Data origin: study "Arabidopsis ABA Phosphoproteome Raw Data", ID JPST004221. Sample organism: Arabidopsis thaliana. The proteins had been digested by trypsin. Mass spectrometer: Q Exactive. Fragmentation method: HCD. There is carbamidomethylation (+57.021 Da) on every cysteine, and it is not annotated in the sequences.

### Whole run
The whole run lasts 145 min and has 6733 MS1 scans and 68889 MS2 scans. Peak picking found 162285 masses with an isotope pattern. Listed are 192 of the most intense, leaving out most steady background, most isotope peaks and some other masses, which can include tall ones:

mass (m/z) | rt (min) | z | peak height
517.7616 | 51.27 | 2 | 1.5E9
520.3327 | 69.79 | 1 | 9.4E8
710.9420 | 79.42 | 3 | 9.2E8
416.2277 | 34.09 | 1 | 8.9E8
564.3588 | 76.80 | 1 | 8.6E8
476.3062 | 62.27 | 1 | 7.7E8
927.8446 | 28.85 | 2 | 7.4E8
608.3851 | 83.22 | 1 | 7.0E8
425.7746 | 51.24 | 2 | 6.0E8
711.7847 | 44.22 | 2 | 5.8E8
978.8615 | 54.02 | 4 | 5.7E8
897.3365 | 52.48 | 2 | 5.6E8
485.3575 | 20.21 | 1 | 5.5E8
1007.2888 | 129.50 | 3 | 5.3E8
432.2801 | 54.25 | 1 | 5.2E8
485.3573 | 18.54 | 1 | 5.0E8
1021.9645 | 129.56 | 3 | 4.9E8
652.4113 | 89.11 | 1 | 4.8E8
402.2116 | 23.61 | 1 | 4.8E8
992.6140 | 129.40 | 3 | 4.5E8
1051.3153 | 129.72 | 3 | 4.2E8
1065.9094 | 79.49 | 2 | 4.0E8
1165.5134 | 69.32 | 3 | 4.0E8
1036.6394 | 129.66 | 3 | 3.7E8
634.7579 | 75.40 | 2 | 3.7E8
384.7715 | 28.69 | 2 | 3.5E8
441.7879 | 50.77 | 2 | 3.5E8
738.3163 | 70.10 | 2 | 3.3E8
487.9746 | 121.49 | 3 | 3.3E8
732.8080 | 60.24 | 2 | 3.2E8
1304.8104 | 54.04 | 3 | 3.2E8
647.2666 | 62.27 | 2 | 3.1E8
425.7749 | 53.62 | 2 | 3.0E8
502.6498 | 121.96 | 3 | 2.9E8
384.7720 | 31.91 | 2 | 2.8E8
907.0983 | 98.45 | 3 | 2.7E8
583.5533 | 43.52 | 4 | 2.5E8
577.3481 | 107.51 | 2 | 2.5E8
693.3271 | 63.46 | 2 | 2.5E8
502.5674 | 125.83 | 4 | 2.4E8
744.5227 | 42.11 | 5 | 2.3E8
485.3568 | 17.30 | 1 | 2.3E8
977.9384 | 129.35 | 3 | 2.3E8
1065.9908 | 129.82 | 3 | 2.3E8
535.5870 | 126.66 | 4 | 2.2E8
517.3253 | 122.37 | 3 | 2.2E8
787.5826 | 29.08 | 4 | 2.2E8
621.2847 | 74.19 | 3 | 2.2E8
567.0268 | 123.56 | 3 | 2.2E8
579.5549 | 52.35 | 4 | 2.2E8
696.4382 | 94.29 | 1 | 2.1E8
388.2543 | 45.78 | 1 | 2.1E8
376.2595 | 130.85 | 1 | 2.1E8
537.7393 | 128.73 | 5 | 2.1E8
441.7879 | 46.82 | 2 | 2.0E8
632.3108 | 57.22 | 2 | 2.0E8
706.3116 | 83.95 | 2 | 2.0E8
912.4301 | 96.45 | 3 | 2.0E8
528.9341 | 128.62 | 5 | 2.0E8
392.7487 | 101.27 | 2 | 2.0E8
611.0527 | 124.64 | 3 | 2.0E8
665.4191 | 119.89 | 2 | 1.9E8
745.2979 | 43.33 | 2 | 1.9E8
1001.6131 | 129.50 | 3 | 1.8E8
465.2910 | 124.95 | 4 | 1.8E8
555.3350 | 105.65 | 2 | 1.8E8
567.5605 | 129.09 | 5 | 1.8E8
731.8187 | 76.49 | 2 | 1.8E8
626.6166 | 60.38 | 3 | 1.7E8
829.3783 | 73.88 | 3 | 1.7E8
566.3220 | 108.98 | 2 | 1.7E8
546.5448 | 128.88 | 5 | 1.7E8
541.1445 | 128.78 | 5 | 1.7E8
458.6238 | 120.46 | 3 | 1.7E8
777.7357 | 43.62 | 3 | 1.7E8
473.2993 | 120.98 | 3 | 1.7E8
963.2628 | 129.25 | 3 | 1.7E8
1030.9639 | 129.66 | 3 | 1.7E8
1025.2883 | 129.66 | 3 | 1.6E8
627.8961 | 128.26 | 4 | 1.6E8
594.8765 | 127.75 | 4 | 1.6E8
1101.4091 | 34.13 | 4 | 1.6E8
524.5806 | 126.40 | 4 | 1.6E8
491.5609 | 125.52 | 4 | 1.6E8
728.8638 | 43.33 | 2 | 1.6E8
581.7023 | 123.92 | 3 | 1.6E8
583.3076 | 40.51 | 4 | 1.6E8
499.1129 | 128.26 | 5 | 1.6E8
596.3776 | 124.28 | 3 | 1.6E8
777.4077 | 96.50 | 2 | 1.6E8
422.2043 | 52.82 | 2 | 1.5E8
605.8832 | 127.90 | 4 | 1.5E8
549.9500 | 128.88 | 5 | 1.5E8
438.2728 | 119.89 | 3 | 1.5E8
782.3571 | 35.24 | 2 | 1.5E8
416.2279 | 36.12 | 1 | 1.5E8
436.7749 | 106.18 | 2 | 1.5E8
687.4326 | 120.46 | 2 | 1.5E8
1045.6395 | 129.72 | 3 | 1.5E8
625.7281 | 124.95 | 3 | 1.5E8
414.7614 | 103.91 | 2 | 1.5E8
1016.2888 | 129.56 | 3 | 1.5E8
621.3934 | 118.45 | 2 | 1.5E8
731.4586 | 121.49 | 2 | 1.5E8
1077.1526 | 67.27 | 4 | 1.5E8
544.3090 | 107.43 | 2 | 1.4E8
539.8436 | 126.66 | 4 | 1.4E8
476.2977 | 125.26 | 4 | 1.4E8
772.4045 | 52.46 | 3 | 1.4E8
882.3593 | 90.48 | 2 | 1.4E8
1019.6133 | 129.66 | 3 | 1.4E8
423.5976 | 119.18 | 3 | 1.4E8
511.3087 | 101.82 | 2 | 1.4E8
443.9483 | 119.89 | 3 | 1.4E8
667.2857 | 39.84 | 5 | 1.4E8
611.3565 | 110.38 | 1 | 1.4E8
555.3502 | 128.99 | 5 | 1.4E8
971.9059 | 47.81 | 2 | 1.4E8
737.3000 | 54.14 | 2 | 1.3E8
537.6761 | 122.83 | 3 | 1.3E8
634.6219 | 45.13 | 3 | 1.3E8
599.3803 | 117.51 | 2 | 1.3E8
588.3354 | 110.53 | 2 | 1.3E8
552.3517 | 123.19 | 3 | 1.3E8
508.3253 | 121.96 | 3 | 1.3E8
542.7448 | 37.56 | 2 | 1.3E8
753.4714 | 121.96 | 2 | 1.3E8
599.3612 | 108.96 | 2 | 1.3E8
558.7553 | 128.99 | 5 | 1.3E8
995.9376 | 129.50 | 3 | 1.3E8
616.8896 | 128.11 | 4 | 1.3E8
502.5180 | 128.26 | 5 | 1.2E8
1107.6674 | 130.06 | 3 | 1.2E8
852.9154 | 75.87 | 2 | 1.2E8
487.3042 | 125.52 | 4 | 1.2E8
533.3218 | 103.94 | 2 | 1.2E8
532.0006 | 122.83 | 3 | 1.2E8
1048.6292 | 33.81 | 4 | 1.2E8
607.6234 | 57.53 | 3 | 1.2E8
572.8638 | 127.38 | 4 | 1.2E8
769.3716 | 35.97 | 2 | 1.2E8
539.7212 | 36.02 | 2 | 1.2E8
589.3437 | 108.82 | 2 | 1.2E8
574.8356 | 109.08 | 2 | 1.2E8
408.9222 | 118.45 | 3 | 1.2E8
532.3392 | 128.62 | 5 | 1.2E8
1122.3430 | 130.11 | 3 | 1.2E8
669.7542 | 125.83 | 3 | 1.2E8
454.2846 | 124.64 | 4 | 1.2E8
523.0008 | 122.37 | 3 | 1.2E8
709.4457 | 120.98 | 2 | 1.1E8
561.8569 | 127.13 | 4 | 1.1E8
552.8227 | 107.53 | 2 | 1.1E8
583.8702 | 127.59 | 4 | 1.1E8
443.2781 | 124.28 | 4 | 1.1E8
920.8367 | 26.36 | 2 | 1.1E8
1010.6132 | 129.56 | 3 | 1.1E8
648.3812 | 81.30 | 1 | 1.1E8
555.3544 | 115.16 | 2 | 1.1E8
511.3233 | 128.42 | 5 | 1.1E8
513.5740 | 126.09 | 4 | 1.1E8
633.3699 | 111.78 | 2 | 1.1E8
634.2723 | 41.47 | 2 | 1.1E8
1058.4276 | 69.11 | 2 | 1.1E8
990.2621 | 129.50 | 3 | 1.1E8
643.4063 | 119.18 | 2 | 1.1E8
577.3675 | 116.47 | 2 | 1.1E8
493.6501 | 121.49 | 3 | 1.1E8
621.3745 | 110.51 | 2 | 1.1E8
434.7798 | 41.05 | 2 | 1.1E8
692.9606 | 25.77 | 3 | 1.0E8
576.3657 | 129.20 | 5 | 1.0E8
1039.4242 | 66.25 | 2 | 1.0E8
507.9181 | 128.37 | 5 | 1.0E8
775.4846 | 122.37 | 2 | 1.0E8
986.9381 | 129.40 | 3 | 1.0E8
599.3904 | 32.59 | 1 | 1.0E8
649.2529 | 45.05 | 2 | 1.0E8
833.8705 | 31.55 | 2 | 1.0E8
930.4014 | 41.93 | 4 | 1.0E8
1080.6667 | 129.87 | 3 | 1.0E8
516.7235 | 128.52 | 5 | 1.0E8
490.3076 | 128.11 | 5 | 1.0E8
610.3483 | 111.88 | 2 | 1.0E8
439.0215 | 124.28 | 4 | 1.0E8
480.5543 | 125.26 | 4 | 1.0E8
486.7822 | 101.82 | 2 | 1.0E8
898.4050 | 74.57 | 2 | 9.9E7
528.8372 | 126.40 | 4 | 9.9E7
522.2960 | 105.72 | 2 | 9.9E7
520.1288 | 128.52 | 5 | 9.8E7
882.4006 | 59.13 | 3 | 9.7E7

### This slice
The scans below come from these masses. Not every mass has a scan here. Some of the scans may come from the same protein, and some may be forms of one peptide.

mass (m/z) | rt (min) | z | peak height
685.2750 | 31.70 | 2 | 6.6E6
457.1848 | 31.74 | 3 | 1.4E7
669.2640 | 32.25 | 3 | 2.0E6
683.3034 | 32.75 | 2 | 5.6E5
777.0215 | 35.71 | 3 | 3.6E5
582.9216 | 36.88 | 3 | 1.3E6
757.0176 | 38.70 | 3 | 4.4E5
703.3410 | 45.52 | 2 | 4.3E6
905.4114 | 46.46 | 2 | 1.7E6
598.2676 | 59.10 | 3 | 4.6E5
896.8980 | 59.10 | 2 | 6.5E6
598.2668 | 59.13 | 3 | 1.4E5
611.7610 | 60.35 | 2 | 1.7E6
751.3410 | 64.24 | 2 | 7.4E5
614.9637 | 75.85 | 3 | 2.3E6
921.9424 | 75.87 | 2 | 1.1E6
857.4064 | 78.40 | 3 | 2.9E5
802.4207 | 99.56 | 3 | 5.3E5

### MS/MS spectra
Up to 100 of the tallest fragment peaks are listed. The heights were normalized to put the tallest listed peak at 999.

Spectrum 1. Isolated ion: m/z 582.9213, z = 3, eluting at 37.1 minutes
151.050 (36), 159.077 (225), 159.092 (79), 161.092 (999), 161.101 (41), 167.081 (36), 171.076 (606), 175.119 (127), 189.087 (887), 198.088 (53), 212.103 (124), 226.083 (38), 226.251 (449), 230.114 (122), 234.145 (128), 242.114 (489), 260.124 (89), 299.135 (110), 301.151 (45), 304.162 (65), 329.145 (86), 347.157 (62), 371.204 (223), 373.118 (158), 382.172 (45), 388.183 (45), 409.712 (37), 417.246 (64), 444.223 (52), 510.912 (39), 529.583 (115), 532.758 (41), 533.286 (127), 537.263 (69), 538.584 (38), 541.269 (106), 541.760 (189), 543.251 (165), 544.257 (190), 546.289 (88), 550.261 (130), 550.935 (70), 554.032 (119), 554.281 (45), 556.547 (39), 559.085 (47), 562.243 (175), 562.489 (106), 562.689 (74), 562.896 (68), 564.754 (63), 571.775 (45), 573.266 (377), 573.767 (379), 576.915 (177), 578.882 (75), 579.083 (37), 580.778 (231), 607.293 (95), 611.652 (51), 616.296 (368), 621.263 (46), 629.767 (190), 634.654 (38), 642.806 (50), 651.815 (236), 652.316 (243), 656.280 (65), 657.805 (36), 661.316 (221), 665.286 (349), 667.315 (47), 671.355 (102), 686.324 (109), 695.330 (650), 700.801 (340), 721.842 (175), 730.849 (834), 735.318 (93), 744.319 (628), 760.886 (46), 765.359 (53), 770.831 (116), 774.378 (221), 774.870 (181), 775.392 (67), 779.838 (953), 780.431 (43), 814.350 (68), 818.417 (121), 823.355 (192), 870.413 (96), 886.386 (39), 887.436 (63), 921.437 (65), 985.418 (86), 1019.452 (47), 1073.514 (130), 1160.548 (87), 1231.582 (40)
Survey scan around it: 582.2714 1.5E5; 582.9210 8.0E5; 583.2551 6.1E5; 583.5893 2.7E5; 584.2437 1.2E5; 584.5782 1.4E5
Assigned peaks:
y2: 234.145
y3: 371.204
y5: 543.251
y7: 818.417
y7 2+: 409.712
y8: 985.418
y10 2+: 629.767
y11 2+: 665.286
y12 2+: 700.801
y13 2+: 744.319
y14 2+: 779.838
y15 2+: 823.355
b2: 189.087
b3: 260.124
b4: 347.157
y8-H3PO4: 887.436
y8-H3PO4 2+: 444.223
y9-H3PO4: 1073.514
y9-H3PO4 2+: 537.263
y10-H3PO4: 1160.548
y10-H3PO4 2+: 580.778
y11-H3PO4: 1231.582
y11-H3PO4 2+: 616.296
y11-H2O 2+: 656.280
y12-H3PO4 2+: 651.815
y13-H3PO4 2+: 695.330
y13-H2O 2+: 735.318
y14-H3PO4 2+: 730.849
y14-H2O 2+: 770.831
y15-H2O 2+: 814.350
b2-H2O: 171.076
b3-H2O: 242.114
b4-H2O: 329.145
a2: 161.092
precursor-H3PO4 3+: 550.261
precursor-H2O 3+: 576.915
internal-SA: 159.077
internal-ASA-H2O: 212.103
internal-ASA: 230.114
internal-KGD: 301.151
imm W: 159.092
y12-H3PO4 2+ isotope: 652.316
Suggested sequence: TSASAASWS(ph)FKGDHSK - 99%

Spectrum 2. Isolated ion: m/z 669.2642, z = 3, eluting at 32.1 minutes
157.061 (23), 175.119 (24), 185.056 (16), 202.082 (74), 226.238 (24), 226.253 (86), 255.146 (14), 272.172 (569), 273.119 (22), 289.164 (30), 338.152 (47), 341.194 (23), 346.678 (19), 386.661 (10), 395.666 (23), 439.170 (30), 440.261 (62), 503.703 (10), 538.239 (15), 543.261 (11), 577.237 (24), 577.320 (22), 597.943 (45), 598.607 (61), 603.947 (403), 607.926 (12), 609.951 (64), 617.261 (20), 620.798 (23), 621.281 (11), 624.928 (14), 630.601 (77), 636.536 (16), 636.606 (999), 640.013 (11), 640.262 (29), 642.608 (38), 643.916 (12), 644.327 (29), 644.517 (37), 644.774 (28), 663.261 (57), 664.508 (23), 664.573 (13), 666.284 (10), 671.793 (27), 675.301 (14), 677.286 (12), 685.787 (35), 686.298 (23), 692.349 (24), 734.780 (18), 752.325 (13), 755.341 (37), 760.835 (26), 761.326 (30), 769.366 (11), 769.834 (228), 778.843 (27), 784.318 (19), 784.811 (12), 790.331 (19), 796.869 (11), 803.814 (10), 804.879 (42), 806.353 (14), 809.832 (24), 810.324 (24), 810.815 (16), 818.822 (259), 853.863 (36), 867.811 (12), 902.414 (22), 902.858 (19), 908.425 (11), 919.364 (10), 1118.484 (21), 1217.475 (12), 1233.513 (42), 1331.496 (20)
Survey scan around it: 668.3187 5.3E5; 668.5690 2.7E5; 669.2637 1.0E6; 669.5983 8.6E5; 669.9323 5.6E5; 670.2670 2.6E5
Assigned peaks:
y1: 175.119
y2: 272.172
y3: 439.170
y4: 538.239
y5: 675.301
y5 2+: 338.152
y6: 790.331
y6 2+: 395.666
y7: 919.364
y8 2+: 503.703
y9 2+: 577.237
y14 2+: 902.858
b2: 202.082
b3: 273.119
b11: 1331.496
b12 2+: 734.780
b13 2+: 784.318
b14 2+: 867.811
y2-NH3: 255.146
y3-H3PO4: 341.194
y4-H3PO4: 440.261
y5-H3PO4: 577.320
y5-H3PO4 2+: 289.164
y6-H3PO4: 692.349
y6-H3PO4 2+: 346.678
y6-H2O 2+: 386.661
y8-H3PO4: 908.425
y14-H3PO4 2+: 853.863
b2-NH3: 185.056
b7-H3PO4: 755.341
b8-H3PO4: 902.414
b10-H3PO4: 1118.484
b11-H3PO4: 1233.513
b11-H3PO4 2+: 617.261
b12-H3PO4 2+: 685.787
b14-H3PO4 2+: 818.822
precursor-H3PO4 3+: 636.606
precursor-H2O 3+: 663.261
Suggested sequence: SNAQRES(ph)FSEDHVS(ph)PR - 99%

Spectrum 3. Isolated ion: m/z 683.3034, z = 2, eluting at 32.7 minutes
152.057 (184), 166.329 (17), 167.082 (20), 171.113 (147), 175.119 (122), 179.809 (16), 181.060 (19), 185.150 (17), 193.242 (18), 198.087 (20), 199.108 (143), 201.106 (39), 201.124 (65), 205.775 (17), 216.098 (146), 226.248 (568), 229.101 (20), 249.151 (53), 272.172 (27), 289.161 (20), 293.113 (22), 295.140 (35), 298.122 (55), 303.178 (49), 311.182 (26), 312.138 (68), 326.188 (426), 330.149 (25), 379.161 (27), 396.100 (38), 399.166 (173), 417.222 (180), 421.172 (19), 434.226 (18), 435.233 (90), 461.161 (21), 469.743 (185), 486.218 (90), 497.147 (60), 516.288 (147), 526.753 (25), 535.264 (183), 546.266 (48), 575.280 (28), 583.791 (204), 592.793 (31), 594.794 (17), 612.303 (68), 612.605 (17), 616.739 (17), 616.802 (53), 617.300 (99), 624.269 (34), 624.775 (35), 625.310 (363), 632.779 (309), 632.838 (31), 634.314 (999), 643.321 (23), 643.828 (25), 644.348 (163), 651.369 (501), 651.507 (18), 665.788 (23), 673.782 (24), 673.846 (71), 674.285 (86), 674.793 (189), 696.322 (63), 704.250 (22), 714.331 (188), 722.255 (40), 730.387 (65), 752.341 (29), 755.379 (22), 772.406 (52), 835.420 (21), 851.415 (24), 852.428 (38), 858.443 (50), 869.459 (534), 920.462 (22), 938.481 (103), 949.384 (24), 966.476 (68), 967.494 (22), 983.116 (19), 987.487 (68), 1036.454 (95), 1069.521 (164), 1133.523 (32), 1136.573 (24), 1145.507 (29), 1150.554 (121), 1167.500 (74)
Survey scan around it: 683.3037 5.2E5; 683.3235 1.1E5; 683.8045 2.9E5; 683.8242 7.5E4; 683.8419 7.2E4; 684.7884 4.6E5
Assigned peaks:
y1: 175.119
y2: 303.178
y3: 417.222
y4: 516.288
y5: 644.348
y6: 772.406
y7: 869.459
y7 2+: 435.233
y8: 1036.454
y9: 1167.500
y10 2+: 632.779
b2: 199.108
b3: 330.149
b4: 497.147
b6: 722.255
b8: 949.384
y6-NH3: 755.379
y7-NH3: 852.428
y8-H3PO4: 938.481
y8-H3PO4 2+: 469.743
y9-H3PO4: 1069.521
y9-H3PO4 2+: 535.264
y10-H3PO4 2+: 583.791
b3-H2O: 312.138
b4-H3PO4: 399.166
b6-H2O: 704.250
b7-H3PO4: 752.341
b8-H3PO4: 851.415
a2: 171.113
precursor-H3PO4 2+: 634.314
precursor-NH3 2+: 674.793
internal-PM-CO: 201.106
internal-PM: 229.101
internal-PMS(ph): 396.100
Suggested sequence: TPMS(ph)PQQVNQR - 99%

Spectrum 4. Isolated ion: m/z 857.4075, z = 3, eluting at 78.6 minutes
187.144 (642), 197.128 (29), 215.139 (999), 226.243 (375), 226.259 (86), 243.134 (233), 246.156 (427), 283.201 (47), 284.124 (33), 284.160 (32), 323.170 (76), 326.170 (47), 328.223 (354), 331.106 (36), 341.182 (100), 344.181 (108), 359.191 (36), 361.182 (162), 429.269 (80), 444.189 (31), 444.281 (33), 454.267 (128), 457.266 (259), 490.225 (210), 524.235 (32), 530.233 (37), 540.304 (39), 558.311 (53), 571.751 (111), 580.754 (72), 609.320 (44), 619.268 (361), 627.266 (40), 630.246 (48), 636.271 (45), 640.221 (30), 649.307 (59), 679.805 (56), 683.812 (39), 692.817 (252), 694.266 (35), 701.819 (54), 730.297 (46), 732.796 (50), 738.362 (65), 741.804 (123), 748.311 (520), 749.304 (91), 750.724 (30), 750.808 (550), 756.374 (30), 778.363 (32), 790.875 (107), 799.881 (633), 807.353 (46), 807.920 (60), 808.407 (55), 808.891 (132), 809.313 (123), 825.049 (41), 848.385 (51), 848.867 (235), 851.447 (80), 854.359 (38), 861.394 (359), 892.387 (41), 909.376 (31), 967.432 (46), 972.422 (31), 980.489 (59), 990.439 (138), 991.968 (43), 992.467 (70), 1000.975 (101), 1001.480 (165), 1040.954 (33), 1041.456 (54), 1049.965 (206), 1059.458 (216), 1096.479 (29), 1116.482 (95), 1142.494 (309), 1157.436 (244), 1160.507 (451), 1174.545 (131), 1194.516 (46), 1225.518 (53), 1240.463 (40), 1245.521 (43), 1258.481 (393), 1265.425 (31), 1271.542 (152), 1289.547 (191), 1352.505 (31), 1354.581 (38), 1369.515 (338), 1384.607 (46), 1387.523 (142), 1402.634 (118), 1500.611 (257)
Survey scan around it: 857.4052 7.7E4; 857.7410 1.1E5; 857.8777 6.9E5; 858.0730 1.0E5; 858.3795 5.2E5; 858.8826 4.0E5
Assigned peaks:
y5: 649.307
y7: 892.387
y11: 1194.516
y17 2+: 909.376
y20 2+: 1049.965
b4: 359.191
y20-H3PO4 2+: 1000.975
y20-H2O 2+: 1040.954
y20-NH3 2+: 1041.456
b4-H2O: 341.182
b5-H2O: 454.267
y20-H3PO4 2+ isotope: 1001.480
Suggested sequence: AVTSIPAIGATQS(ph)VGSSANEAM(ox)QQR - 60%; alternatively AVTSIPAIGAT(ph)QSVGSSANEAM(ox)QQR - 25%

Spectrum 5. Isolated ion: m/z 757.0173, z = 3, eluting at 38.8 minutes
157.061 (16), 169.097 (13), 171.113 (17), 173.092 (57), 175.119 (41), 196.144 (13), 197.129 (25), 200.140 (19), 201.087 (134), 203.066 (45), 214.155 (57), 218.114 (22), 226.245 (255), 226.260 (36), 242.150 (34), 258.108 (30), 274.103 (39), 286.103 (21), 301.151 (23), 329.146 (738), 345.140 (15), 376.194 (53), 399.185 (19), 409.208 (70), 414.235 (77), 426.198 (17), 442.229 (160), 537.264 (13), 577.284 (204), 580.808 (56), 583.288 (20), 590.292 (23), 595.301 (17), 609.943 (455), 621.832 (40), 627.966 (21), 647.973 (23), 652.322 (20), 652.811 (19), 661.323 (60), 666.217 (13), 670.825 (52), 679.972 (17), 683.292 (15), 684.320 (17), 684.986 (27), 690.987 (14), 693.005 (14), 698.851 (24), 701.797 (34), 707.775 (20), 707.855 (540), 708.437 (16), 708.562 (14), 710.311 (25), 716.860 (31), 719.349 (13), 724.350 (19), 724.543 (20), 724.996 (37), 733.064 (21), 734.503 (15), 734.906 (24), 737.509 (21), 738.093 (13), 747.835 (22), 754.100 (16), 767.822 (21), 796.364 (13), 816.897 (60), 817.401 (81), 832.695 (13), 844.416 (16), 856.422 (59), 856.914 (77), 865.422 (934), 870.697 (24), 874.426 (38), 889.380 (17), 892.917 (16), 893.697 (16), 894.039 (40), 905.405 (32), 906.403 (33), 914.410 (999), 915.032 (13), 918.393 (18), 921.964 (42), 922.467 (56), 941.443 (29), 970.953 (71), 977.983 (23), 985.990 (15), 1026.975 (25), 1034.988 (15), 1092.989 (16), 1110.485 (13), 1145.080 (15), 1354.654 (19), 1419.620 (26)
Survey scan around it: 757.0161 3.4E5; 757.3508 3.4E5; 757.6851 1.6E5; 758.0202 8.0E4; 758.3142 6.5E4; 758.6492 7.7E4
Assigned peaks:
y1: 175.119
y3: 376.194
y5: 590.292
y12: 1419.620
y12 2+: 710.311
y13 2+: 767.822
y16 2+: 914.410
y17 2+: 970.953
y18 2+: 1034.988
b2: 201.087
b3: 329.146
b4: 442.229
y7-H3PO4: 796.364
y12-H3PO4 2+: 661.323
y12-NH3 2+: 701.797
y15-H3PO4 2+: 816.897
y16-H3PO4 2+: 865.422
y16-H2O 2+: 905.405
y17-H3PO4 2+: 921.964
y18-H3PO4 2+: 985.990
a2: 173.092
a3: 301.151
a4: 414.235
internal-PV: 197.129
internal-QI-CO: 214.155
internal-QI: 242.150
internal-EQ: 258.108
internal-PPVD: 409.208
internal-PPVDQ: 537.264
y15-H3PO4 2+ isotope: 817.401
y17-H3PO4 2+ isotope: 922.467
Suggested sequence: AEQIPPVDQPSGRHS(ph)VDNSR - 80%; alternatively AEQIPPVDQPS(ph)GRHSVDNSR - 20%

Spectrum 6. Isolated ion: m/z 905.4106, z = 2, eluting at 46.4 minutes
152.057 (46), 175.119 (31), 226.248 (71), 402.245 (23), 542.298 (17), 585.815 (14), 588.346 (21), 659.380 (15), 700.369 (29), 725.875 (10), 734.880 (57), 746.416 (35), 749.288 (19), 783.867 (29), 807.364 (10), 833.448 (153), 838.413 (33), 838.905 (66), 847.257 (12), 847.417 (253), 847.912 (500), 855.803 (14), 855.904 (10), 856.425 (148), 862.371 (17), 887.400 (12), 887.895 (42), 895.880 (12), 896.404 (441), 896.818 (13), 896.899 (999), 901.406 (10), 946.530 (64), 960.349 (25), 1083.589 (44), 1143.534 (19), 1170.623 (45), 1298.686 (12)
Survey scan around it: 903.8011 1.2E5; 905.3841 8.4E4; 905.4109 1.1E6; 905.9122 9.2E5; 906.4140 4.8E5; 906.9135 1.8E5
Assigned peaks:
y1: 175.119
y3: 402.245
y5: 588.346
y6: 659.380
y7: 746.416
y8: 833.448
y9: 946.530
y10: 1083.589
y10 2+: 542.298
y11: 1170.623
y11 2+: 585.815
y12: 1298.686
y13 2+: 700.369
y14 2+: 783.867
y14-H3PO4 2+: 734.880
b7-NH3: 847.257
b8-NH3: 960.349
precursor-H3PO4 2+: 856.425
precursor-H2O 2+: 896.404
precursor-NH3 2+: 896.899
Suggested sequence: QDS(ph)TQSHISSASVNLR - 95%

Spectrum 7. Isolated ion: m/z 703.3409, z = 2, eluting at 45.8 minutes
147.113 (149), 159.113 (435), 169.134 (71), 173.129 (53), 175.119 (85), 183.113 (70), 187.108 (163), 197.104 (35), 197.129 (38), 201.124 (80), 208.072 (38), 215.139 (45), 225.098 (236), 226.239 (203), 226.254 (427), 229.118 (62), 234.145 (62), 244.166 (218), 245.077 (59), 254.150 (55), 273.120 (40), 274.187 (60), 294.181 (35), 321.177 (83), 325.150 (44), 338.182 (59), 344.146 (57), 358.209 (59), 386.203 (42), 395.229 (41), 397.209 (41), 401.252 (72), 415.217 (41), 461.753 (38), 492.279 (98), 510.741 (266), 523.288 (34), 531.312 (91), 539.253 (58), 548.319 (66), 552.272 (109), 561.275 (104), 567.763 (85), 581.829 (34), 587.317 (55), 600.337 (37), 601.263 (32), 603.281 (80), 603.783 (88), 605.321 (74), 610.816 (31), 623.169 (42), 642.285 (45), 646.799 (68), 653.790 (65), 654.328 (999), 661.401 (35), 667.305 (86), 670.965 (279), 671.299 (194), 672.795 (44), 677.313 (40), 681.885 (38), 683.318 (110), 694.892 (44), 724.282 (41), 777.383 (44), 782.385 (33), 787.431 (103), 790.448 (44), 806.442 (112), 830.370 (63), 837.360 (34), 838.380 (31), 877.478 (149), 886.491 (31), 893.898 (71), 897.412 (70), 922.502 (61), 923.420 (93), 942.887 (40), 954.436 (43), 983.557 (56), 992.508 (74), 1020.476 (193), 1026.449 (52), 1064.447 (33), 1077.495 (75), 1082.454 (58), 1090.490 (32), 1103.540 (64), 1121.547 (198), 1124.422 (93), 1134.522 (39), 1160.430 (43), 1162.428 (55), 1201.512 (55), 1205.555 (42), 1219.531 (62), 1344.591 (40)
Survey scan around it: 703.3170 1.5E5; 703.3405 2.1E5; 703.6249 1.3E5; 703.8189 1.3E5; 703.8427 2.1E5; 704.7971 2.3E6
Assigned peaks:
y1: 147.113
y2: 234.145
y3: 321.177
y5: 531.312
y8: 923.420
y9: 1020.476
y9 2+: 510.741
y10: 1077.495
y10 2+: 539.253
y11: 1134.522
y11 2+: 567.763
y12: 1205.555
y12 2+: 603.281
y13 2+: 646.799
b2: 201.124
b5: 386.203
y6-H3PO4: 600.337
y9-H3PO4: 922.502
y9-H3PO4 2+: 461.753
b2-H2O: 183.113
b3-H2O: 254.150
b9-H3PO4: 777.383
a2: 173.129
a3: 244.166
a5: 358.209
internal-SAGG: 273.120
y12 2+ isotope: 603.783
Suggested sequence: LSAGGPPQS(ph)PLSSK - 99%

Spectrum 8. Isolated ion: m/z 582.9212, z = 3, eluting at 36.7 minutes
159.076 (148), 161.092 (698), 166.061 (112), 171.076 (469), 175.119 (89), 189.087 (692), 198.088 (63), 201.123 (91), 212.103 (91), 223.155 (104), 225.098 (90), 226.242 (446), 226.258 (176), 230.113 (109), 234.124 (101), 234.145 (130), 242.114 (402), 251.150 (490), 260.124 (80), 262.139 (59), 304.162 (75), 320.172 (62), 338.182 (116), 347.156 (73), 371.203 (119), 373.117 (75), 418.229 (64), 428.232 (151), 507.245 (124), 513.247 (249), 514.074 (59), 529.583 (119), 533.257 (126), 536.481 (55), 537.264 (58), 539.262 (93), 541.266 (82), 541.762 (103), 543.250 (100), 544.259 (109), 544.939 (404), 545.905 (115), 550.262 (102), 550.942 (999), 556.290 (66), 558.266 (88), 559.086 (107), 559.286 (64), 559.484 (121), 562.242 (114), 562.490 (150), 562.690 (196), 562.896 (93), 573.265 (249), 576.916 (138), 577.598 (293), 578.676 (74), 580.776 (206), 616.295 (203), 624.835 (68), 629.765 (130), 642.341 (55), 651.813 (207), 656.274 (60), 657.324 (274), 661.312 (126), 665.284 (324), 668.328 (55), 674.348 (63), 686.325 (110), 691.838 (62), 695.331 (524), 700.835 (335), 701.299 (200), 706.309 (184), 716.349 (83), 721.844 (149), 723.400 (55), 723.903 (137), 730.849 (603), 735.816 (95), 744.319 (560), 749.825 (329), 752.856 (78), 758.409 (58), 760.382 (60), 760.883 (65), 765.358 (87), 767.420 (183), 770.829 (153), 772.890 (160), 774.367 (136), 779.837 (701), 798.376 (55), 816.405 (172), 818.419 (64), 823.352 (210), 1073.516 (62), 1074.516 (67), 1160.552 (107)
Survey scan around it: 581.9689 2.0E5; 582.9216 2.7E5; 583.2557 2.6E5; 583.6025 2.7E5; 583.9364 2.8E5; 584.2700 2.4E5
Same precursor as scan 1 and at about the same time. Recurring here: that scan's y3, y5, y7, y10 2+, y11 2+, y13 2+, y14 2+ and y15 2+.
Assigned peaks:
y2: 234.145
y3: 371.203
y5: 543.250
y7: 818.419
y10 2+: 629.765
y11 2+: 665.284
y13 2+: 744.319
y14 2+: 779.837
y15 2+: 823.352
b2: 189.087
b3: 260.124
b4: 347.156
y9-H3PO4: 1073.516
y9-H3PO4 2+: 537.264
y10-H3PO4: 1160.552
y10-H3PO4 2+: 580.776
y11-H3PO4 2+: 616.295
y11-H2O 2+: 656.274
y12-H3PO4 2+: 651.813
y13-H3PO4 2+: 695.331
y14-H3PO4 2+: 730.849
y14-H2O 2+: 770.829
y15-H3PO4 2+: 774.367
b2-H2O: 171.076
b3-H2O: 242.114
a2: 161.092
precursor-H3PO4 3+: 550.262
precursor-H2O 3+: 576.916
internal-SA: 159.076
internal-ASA-H2O: 212.103
internal-HS: 225.098
internal-ASA: 230.113
y9-H3PO4 isotope: 1074.516
Suggested sequence: TSASAASWS(ph)FKGDHSK - 90%; alternatively TSASAAS(ph)WSFKGDHSK - 5%

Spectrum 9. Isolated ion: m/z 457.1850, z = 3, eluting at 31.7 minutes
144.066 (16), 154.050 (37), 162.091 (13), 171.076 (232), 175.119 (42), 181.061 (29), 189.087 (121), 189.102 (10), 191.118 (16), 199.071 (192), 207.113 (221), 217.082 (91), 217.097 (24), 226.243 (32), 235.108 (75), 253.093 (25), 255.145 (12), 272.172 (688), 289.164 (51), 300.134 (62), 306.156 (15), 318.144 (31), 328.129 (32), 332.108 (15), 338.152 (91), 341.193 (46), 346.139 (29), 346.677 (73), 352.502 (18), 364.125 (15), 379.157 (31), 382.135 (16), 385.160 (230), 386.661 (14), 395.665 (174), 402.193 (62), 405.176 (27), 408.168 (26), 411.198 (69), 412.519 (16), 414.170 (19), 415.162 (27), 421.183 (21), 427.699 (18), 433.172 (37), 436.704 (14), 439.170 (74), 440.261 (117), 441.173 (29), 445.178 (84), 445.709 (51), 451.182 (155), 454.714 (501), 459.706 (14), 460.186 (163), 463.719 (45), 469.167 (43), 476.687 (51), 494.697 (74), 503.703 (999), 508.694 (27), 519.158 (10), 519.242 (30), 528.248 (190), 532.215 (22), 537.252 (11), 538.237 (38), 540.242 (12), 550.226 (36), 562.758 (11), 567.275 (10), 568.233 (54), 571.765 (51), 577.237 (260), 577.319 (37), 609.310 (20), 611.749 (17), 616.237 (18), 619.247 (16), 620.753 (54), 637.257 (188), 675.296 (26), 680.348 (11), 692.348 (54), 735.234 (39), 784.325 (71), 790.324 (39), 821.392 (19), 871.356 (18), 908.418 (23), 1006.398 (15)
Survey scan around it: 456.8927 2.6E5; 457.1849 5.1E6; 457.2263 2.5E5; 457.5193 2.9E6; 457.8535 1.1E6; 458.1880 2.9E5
Relative to scan 2, this peptide measures about 636.24 Da lighter. Recurring here: that scan's y3, y4, y5, y5 2+, y6, y6 2+, y8 2+ and y9 2+.
Assigned peaks:
y1: 175.119
y2: 272.172
y3: 439.170
y4: 538.237
y5: 675.296
y5 2+: 338.152
y6: 790.324
y6 2+: 395.665
y7 2+: 460.186
y8: 1006.398
y8 2+: 503.703
y9 2+: 577.237
y9 3+: 385.160
y10 2+: 620.753
y10 3+: 414.170
b2: 217.082
b4: 451.182
y2-NH3: 255.145
y3-H3PO4: 341.193
y4-H3PO4: 440.261
y5-H3PO4: 577.319
y5-H3PO4 2+: 289.164
y6-H3PO4: 692.348
y6-H3PO4 2+: 346.677
y6-H2O 2+: 386.661
y7-H3PO4: 821.392
y7-H3PO4 2+: 411.198
y8-H3PO4: 908.418
y8-H3PO4 2+: 454.714
y8-H2O 2+: 494.697
y9-H3PO4 2+: 528.248
y9-H2O 2+: 568.233
y10-H3PO4 2+: 571.765
y10-H2O 2+: 611.749
b2-H2O: 199.071
b3-H2O: 346.139
b4-H2O: 433.172
a2: 189.087
internal-SF-CO: 207.113
internal-SF-H2O: 217.097
internal-SF: 235.108
internal-DH: 253.093
internal-SED: 332.108
internal-VS(ph)P: 364.125
internal-EDH: 382.135
internal-SEDH: 469.167
internal-DHVS(ph): 519.158
Suggested sequence: ESFSEDHVS(ph)PR - 99%

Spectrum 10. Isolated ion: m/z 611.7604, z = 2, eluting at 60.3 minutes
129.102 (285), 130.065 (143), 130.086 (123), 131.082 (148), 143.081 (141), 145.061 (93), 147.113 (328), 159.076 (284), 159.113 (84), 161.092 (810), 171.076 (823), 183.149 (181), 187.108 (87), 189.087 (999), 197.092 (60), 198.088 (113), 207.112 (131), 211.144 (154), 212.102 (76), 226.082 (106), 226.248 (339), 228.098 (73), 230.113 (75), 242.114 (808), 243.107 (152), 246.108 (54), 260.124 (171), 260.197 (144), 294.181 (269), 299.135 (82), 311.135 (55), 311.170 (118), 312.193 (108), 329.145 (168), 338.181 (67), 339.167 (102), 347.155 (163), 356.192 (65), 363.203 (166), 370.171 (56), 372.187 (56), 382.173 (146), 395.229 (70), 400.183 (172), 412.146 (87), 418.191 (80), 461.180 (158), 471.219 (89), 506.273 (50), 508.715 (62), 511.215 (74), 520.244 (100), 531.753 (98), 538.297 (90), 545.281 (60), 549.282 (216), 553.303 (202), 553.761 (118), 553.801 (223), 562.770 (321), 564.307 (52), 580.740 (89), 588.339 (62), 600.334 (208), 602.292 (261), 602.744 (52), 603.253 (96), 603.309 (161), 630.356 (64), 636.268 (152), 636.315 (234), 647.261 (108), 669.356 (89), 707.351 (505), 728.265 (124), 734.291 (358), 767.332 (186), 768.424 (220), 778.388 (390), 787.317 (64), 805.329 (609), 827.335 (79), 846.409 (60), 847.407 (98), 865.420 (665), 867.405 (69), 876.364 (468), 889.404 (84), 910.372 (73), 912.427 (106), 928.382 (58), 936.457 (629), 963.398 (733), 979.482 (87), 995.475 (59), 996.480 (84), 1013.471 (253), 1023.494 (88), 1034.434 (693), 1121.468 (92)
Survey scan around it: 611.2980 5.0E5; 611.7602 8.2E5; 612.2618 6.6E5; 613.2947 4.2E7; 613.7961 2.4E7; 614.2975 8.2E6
Against scan 8, the neutral mass is about 524.24 Da lighter. The peaks in common include that scan's b2, b3 and b4. Shifted by that mass: that scan's y7 to 294.181 (y2 here).
Assigned peaks:
y1: 147.113
y2: 294.181
y3: 461.180
y4: 647.261
y5: 734.291
y6: 805.329
y7: 876.364
y8: 963.398
y9: 1034.434
y10: 1121.468
b2: 189.087
b3: 260.124
b4: 347.155
b5: 418.191
y1-H2O: 129.102
y1-NH3: 130.086
y3-H3PO4: 363.203
y4-H3PO4: 549.282
y5-H3PO4: 636.315
y6-H3PO4: 707.351
y6-H2O: 787.317
y7-H3PO4: 778.388
y8-H3PO4: 865.420
y9-H3PO4: 936.457
y9-H2O 2+: 508.715
y10-H3PO4: 1023.494
b2-H2O: 171.076
b3-H2O: 242.114
b4-H2O: 329.145
b5-H2O: 400.183
b6-H2O: 471.219
a2: 161.092
precursor-H3PO4 2+: 562.770
precursor-NH3 2+: 603.253
internal-SA-CO: 131.082
internal-AA: 143.081
internal-SA: 159.076
internal-ASA-H2O: 212.102
internal-SAS-H2O: 228.098
internal-ASA: 230.113
internal-SAS: 246.108
Suggested sequence: TSASAASWS(ph)FK - 99%

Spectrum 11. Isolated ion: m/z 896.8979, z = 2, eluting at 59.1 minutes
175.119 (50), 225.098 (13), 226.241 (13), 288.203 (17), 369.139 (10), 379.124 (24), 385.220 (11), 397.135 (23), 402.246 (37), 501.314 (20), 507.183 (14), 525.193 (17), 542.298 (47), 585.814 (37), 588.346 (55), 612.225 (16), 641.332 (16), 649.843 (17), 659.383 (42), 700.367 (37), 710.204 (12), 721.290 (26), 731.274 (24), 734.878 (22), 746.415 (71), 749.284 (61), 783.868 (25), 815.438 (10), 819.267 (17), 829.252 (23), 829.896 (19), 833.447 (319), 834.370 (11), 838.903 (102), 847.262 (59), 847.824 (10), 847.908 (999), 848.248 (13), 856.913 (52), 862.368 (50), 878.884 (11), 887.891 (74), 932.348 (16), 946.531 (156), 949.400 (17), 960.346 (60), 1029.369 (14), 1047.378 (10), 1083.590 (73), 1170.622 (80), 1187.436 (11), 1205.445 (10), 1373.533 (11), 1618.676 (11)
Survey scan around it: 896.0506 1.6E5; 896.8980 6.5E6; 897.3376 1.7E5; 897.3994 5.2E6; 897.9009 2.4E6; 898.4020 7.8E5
Against scan 6, the neutral mass is about 17.03 Da lighter. Recurring here: scan 6's y8, y9, y10, y10 2+, y11, y11 2+, y13 2+ and y14 2+.
Assigned peaks:
y1: 175.119
y2: 288.203
y3: 402.246
y4: 501.314
y5: 588.346
y6: 659.383
y7: 746.415
y8: 833.447
y9: 946.531
y10: 1083.590
y10 2+: 542.298
y11: 1170.622
y11 2+: 585.814
y12 2+: 649.843
y13 2+: 700.367
y14 2+: 783.868
b6: 710.204
b7: 847.262
b8: 960.346
b9: 1047.378
b11: 1205.445
b15: 1618.676
y3-NH3: 385.220
y8-H2O: 815.438
y12-NH3 2+: 641.332
y14-H3PO4 2+: 734.878
b4-H3PO4: 397.135
b5-H3PO4: 525.193
b6-H3PO4: 612.225
b7-H3PO4: 749.284
b7-H2O: 829.252
b8-H3PO4: 862.368
b9-H3PO4: 949.400
b9-H2O: 1029.369
b11-H2O: 1187.436
b13-H2O: 1373.533
a7: 819.267
a8: 932.348
precursor-H3PO4 2+: 847.908
precursor-H2O 2+: 887.891
internal-SH: 225.098
Suggested sequence: (pyro)-QDS(ph)TQSHISSASVNLR - 95%; alternatively (pyro)-QDST(ph)QSHISSASVNLR - 5%

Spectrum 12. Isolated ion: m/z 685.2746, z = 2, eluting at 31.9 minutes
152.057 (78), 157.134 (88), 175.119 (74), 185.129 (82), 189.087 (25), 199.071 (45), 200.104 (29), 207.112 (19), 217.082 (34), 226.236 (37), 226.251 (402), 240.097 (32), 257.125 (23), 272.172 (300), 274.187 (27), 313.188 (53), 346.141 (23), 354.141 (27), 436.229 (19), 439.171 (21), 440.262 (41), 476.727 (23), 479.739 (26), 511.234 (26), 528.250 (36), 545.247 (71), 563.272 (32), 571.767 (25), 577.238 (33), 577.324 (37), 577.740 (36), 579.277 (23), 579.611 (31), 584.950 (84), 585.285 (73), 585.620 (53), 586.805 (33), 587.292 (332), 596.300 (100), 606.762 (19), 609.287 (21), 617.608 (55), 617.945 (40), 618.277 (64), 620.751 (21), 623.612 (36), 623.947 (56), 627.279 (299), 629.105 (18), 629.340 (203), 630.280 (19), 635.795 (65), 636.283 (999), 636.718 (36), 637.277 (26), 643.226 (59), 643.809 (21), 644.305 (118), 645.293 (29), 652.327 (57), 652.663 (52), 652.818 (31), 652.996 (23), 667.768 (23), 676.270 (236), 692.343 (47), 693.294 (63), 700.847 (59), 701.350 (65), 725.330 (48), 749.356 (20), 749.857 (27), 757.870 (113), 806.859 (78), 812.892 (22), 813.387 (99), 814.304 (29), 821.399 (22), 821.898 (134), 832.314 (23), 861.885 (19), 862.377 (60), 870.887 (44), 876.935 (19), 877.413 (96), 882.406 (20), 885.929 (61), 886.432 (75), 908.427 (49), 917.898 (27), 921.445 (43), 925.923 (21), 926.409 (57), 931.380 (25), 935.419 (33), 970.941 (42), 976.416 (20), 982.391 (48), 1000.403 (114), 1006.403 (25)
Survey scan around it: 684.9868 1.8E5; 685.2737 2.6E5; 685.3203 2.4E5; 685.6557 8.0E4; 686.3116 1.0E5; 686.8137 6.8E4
The same neutral mass as scan 9, at another charge and at about the same time. Shared peaks include scan 9's b2, y1, y2, y3, y8, y9 2+ and y10 2+.
Assigned peaks:
y1: 175.119
y2: 272.172
y3: 439.171
y8: 1006.403
y9 2+: 577.238
y10 2+: 620.751
b2: 217.082
b7: 832.314
b8: 931.380
y4-H3PO4: 440.262
y5-H3PO4: 577.324
y6-H3PO4: 692.343
y7-H3PO4: 821.399
y8-H3PO4: 908.427
y9-H3PO4 2+: 528.250
y10-H3PO4 2+: 571.767
b2-H2O: 199.071
b3-H2O: 346.141
b7-H2O: 814.304
b9-H3PO4: 1000.403
a2: 189.087
precursor-H3PO4 2+: 636.283
precursor-H2O 2+: 676.270
y9 2+ isotope: 577.740
Suggested sequence: ESFSEDHVS(ph)PR - 99%

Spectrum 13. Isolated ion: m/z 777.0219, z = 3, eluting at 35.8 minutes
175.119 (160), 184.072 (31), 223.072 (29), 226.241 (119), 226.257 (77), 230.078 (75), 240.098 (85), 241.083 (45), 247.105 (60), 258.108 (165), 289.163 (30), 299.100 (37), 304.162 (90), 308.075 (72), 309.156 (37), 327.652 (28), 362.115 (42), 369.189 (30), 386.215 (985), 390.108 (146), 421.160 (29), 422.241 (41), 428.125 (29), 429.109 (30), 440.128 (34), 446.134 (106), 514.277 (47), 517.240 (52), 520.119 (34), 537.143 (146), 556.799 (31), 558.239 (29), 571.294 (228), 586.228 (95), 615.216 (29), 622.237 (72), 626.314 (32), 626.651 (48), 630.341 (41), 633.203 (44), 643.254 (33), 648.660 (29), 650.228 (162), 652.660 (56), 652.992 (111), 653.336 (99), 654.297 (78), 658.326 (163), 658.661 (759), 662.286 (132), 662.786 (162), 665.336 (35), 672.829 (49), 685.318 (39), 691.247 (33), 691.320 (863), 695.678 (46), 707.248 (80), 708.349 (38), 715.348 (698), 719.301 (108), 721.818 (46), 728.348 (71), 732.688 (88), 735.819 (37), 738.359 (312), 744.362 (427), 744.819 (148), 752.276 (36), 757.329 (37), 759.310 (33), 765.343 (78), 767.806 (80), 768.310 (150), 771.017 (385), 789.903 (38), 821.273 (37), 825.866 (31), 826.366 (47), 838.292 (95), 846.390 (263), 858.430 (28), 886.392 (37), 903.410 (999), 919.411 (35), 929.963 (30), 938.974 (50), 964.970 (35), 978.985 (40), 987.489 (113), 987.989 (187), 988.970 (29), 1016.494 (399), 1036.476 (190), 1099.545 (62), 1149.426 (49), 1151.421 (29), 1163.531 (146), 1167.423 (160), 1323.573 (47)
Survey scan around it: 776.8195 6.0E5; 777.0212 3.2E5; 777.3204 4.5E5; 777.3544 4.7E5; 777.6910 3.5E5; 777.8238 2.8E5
Assigned peaks:
y1: 175.119
y2: 304.162
y5: 615.216
y6: 752.276
y13 2+: 721.818
y14 2+: 757.329
y15 2+: 825.866
y19 2+: 1036.476
y19 3+: 691.320
b2: 258.108
b18 2+: 929.963
y5-H3PO4: 517.240
y5-H2O 2+: 299.100
y6-H3PO4: 654.297
y6-H3PO4 2+: 327.652
y13-H3PO4 2+: 672.829
y14-H3PO4 2+: 708.349
y18-H3PO4 2+: 938.974
y19-H3PO4 2+: 987.489
b2-H2O: 240.098
b2-NH3: 241.083
precursor-H3PO4 3+: 744.362
precursor-H2O 3+: 771.017
y15 2+ isotope: 826.366
y19-H3PO4 2+ isotope: 987.989
Suggested sequence: EQPPNIHAPATVNAHHGSS(ph)ER - 60%; alternatively EQPPNIHAPATVNAHHGS(ph)SER - 35%

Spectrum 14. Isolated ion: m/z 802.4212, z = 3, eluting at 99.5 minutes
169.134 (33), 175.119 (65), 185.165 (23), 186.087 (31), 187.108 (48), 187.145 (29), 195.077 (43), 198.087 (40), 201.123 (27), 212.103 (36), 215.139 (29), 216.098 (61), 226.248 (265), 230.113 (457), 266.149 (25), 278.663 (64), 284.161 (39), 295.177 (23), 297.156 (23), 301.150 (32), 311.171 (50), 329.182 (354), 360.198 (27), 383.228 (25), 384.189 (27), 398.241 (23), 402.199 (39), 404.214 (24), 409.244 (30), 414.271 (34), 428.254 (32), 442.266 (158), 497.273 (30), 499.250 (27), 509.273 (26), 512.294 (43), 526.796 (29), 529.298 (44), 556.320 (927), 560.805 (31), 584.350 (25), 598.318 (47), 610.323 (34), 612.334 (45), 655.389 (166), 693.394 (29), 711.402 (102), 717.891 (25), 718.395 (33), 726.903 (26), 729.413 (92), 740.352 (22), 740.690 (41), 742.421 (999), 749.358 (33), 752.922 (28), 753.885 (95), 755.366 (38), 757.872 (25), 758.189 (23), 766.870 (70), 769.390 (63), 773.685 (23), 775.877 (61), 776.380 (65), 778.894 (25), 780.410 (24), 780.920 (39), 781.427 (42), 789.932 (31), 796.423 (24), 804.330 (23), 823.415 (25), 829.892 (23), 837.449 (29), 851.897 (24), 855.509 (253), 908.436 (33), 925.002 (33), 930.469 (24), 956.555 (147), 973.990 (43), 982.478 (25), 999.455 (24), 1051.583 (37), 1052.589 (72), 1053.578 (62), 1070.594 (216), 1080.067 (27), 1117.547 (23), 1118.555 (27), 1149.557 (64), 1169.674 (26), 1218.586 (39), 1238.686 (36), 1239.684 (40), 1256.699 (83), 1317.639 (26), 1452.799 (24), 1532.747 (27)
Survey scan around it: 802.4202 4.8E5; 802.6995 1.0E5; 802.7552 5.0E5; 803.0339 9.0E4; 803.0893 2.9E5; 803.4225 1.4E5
Assigned peaks:
y1: 175.119
y3: 360.198
y5: 556.320
y5 2+: 278.663
y6: 655.389
y7: 742.421
y8: 855.509
y8 2+: 428.254
y9: 956.555
y10: 1070.594
y12: 1256.699
b2: 230.113
b3: 329.182
b4: 442.266
b5: 529.298
b7: 729.413
b11: 1149.557
y10-H2O: 1052.589
y10-NH3: 1053.578
y10-H2O 2+: 526.796
y12-H2O: 1238.686
y14-NH3 2+: 718.395
y16-H3PO4 2+: 789.932
y18-NH3 2+: 930.469
y19-NH3 2+: 973.990
y21-NH3 2+: 1080.067
b2-H2O: 212.103
b3-H2O: 311.171
b6-H2O: 612.334
b7-H2O: 711.402
b11-H3PO4: 1051.583
b12-H2O: 1218.586
b13-H2O: 1317.639
b15-H2O: 1532.747
a4: 414.271
precursor-H2O 3+: 796.423
internal-NA: 186.087
internal-VS: 187.108
internal-TI-CO: 187.145
internal-NT-H2O: 198.087
internal-IS: 201.123
internal-TI: 215.139
internal-NT: 216.098
internal-PVS-H2O: 266.149
internal-PVS: 284.161
internal-SVN: 301.150
internal-PVSV: 383.228
internal-SVNT: 402.199
internal-PVSVN: 497.273
internal-PVSVNT: 598.318
y12-H2O isotope: 1239.684
Suggested sequence: TQVISTVGS(ph)PVSVNTISVPVNAR - 99%

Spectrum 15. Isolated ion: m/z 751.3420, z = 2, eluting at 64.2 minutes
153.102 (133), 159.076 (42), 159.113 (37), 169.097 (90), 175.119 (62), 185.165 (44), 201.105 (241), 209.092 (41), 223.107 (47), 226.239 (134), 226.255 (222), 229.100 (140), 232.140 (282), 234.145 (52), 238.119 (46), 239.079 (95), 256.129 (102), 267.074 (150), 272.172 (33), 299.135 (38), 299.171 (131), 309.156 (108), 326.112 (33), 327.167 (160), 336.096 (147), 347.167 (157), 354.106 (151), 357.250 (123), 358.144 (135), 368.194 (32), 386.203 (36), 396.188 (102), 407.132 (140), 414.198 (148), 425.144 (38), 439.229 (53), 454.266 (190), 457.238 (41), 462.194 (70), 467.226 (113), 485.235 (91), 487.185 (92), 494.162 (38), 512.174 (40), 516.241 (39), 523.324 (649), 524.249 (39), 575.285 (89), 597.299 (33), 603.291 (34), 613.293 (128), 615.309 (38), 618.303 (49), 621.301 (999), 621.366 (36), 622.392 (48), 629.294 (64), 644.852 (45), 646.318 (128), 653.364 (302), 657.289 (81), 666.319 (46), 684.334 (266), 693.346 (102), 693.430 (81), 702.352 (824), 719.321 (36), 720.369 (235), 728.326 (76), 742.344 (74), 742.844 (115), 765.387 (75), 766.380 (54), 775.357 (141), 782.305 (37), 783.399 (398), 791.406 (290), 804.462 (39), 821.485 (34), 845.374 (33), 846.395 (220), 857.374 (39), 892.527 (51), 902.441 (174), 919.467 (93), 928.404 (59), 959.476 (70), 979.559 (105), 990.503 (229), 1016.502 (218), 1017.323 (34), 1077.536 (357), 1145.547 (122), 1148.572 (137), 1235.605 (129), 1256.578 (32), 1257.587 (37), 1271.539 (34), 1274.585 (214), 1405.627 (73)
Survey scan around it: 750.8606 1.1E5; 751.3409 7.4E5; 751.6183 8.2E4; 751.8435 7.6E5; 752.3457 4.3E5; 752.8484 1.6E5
Assigned peaks:
y3: 357.250
y4: 524.249
y5: 621.301
y6: 720.369
y7: 791.406
y8: 919.467
y9: 990.503
y10: 1077.536
y11: 1148.572
y12: 1235.605
y12 2+: 618.303
b2: 267.074
b3: 354.106
b4: 425.144
b5: 512.174
b8: 782.305
y5-H3PO4: 523.324
y5-H2O: 603.291
y6-H3PO4: 622.392
y7-H3PO4: 693.430
y8-H3PO4: 821.485
y8-NH3: 902.441
y9-H3PO4: 892.527
y10-H3PO4: 979.559
b2-H3PO4: 169.097
b3-H3PO4: 256.129
b3-H2O: 336.096
b4-H3PO4: 327.167
b4-H2O: 407.132
b5-H3PO4: 414.198
b5-H2O: 494.162
b6-H3PO4: 485.235
b7-H3PO4: 613.293
b8-H3PO4: 684.334
b9-H3PO4: 783.399
b13-H3PO4: 1257.587
a2: 239.079
a3: 326.112
precursor-H3PO4 2+: 702.352
internal-SA: 159.076
internal-QAV: 299.171
Suggested sequence: S(ph)VSASAQAVPS(ph)PIK - 99%

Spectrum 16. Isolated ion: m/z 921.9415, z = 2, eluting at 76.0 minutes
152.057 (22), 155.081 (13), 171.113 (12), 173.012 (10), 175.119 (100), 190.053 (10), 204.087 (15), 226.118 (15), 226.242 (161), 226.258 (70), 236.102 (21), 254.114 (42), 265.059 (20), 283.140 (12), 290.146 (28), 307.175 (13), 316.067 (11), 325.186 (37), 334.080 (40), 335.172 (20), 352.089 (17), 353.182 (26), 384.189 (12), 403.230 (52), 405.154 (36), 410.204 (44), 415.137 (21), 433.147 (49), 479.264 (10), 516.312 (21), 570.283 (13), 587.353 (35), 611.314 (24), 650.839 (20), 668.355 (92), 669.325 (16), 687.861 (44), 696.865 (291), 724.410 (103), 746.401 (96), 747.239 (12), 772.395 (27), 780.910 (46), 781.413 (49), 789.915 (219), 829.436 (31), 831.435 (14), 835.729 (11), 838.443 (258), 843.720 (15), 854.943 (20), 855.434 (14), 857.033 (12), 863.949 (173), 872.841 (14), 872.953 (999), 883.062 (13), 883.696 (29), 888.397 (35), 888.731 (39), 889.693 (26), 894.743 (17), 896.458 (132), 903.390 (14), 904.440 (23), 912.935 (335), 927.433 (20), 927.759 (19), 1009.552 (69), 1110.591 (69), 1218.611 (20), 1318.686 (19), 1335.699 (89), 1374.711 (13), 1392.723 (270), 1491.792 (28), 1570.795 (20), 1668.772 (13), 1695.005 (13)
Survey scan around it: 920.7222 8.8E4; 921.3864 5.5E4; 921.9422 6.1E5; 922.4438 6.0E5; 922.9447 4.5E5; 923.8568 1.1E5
Assigned peaks:
y1: 175.119
y2: 290.146
y3: 403.230
y4: 516.312
y5: 587.353
y6: 724.410
y8: 896.458
y9: 1009.552
y10: 1110.591
y12: 1335.699
y12 2+: 668.355
y13: 1392.723
y13 2+: 696.865
y14: 1491.792
y14 2+: 746.401
y15 2+: 789.915
y16 2+: 838.443
b2: 265.059
b3: 352.089
b16: 1668.772
y11-NH3 2+: 611.314
y12-NH3: 1318.686
y13-H2O: 1374.711
y13-H2O 2+: 687.861
y15-H2O 2+: 780.910
y16-H2O 2+: 829.436
b3-H3PO4: 254.114
b3-H2O: 334.080
b4-H3PO4: 353.182
b4-H2O: 433.147
b5-H3PO4: 410.204
b16-H3PO4: 1570.795
precursor-H3PO4 2+: 872.953
precursor-H2O 2+: 912.935
internal-GP: 155.081
internal-LG: 171.113
internal-PQ: 226.118
internal-GPQ: 283.140
internal-GPQT: 384.189
y15-H2O 2+ isotope: 781.413
Suggested sequence: S(ph)PSVGPQTLGDHAILDR - 98%

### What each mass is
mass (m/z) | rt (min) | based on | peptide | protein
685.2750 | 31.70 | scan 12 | ESFSEDHVS(ph)PR | ISTL5
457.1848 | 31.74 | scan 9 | ESFSEDHVS(ph)PR | ISTL5
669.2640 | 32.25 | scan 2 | SNAQRES(ph)FSEDHVS(ph)PR | ISTL5
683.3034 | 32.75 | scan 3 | TPMS(ph)PQQVNQR | PHL
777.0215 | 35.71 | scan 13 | EQPPNIHAPATVNAHHGSS(ph)ER (site uncertain) | ISTL5
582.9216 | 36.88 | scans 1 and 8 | TSASAASWS(ph)FKGDHSK | ISTL5
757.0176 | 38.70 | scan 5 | AEQIPPVDQPSGRHS(ph)VDNSR (site uncertain) | ISTL5
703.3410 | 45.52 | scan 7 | LSAGGPPQS(ph)PLSSK | PHL
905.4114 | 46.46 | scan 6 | QDS(ph)TQSHISSASVNLR | ISTL5
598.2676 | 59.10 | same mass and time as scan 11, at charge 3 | (pyro)-QDS(ph)TQSHISSASVNLR (site uncertain) | ISTL5
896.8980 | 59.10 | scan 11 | (pyro)-QDS(ph)TQSHISSASVNLR (site uncertain) | ISTL5
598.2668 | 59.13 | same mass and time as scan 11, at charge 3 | (pyro)-QDS(ph)TQSHISSASVNLR (site uncertain) | ISTL5
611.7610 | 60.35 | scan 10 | TSASAASWS(ph)FK | ISTL5
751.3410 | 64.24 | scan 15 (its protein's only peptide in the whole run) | S(ph)VSASAQAVPS(ph)PIK | At4g24275 (Q84R17) (rests on one peptide)
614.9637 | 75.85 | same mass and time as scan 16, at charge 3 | S(ph)PSVGPQTLGDHAILDR | PHL
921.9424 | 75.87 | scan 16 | S(ph)PSVGPQTLGDHAILDR | PHL
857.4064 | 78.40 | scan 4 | AVTSIPAIGATQS(ph)VGSSANEAM(ox)QQR (site uncertain) | PHL
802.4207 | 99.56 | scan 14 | TQVISTVGS(ph)PVSVNTISVPVNAR | PHL

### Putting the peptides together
- Scans 1, 2, 5, 6, 8, 9, 10, 11, 12 and 13: 7 peptides of Regulator of Vps4 activity in the MVB pathway protein (ISTL5, F4ITF9). These scans cover residues 219-239, 343-358, 368-383, 404-423 and 557-572 of its 937 residues.
- Scans 3, 4, 7, 14 and 16: 5 peptides of Protein PHYTOCHROME-DEPENDENT LATE-FLOWERING (PHL, F4IDB2). These scans cover residues 539-552, 576-600, 618-657 and 1256-1266 of its 1325 residues.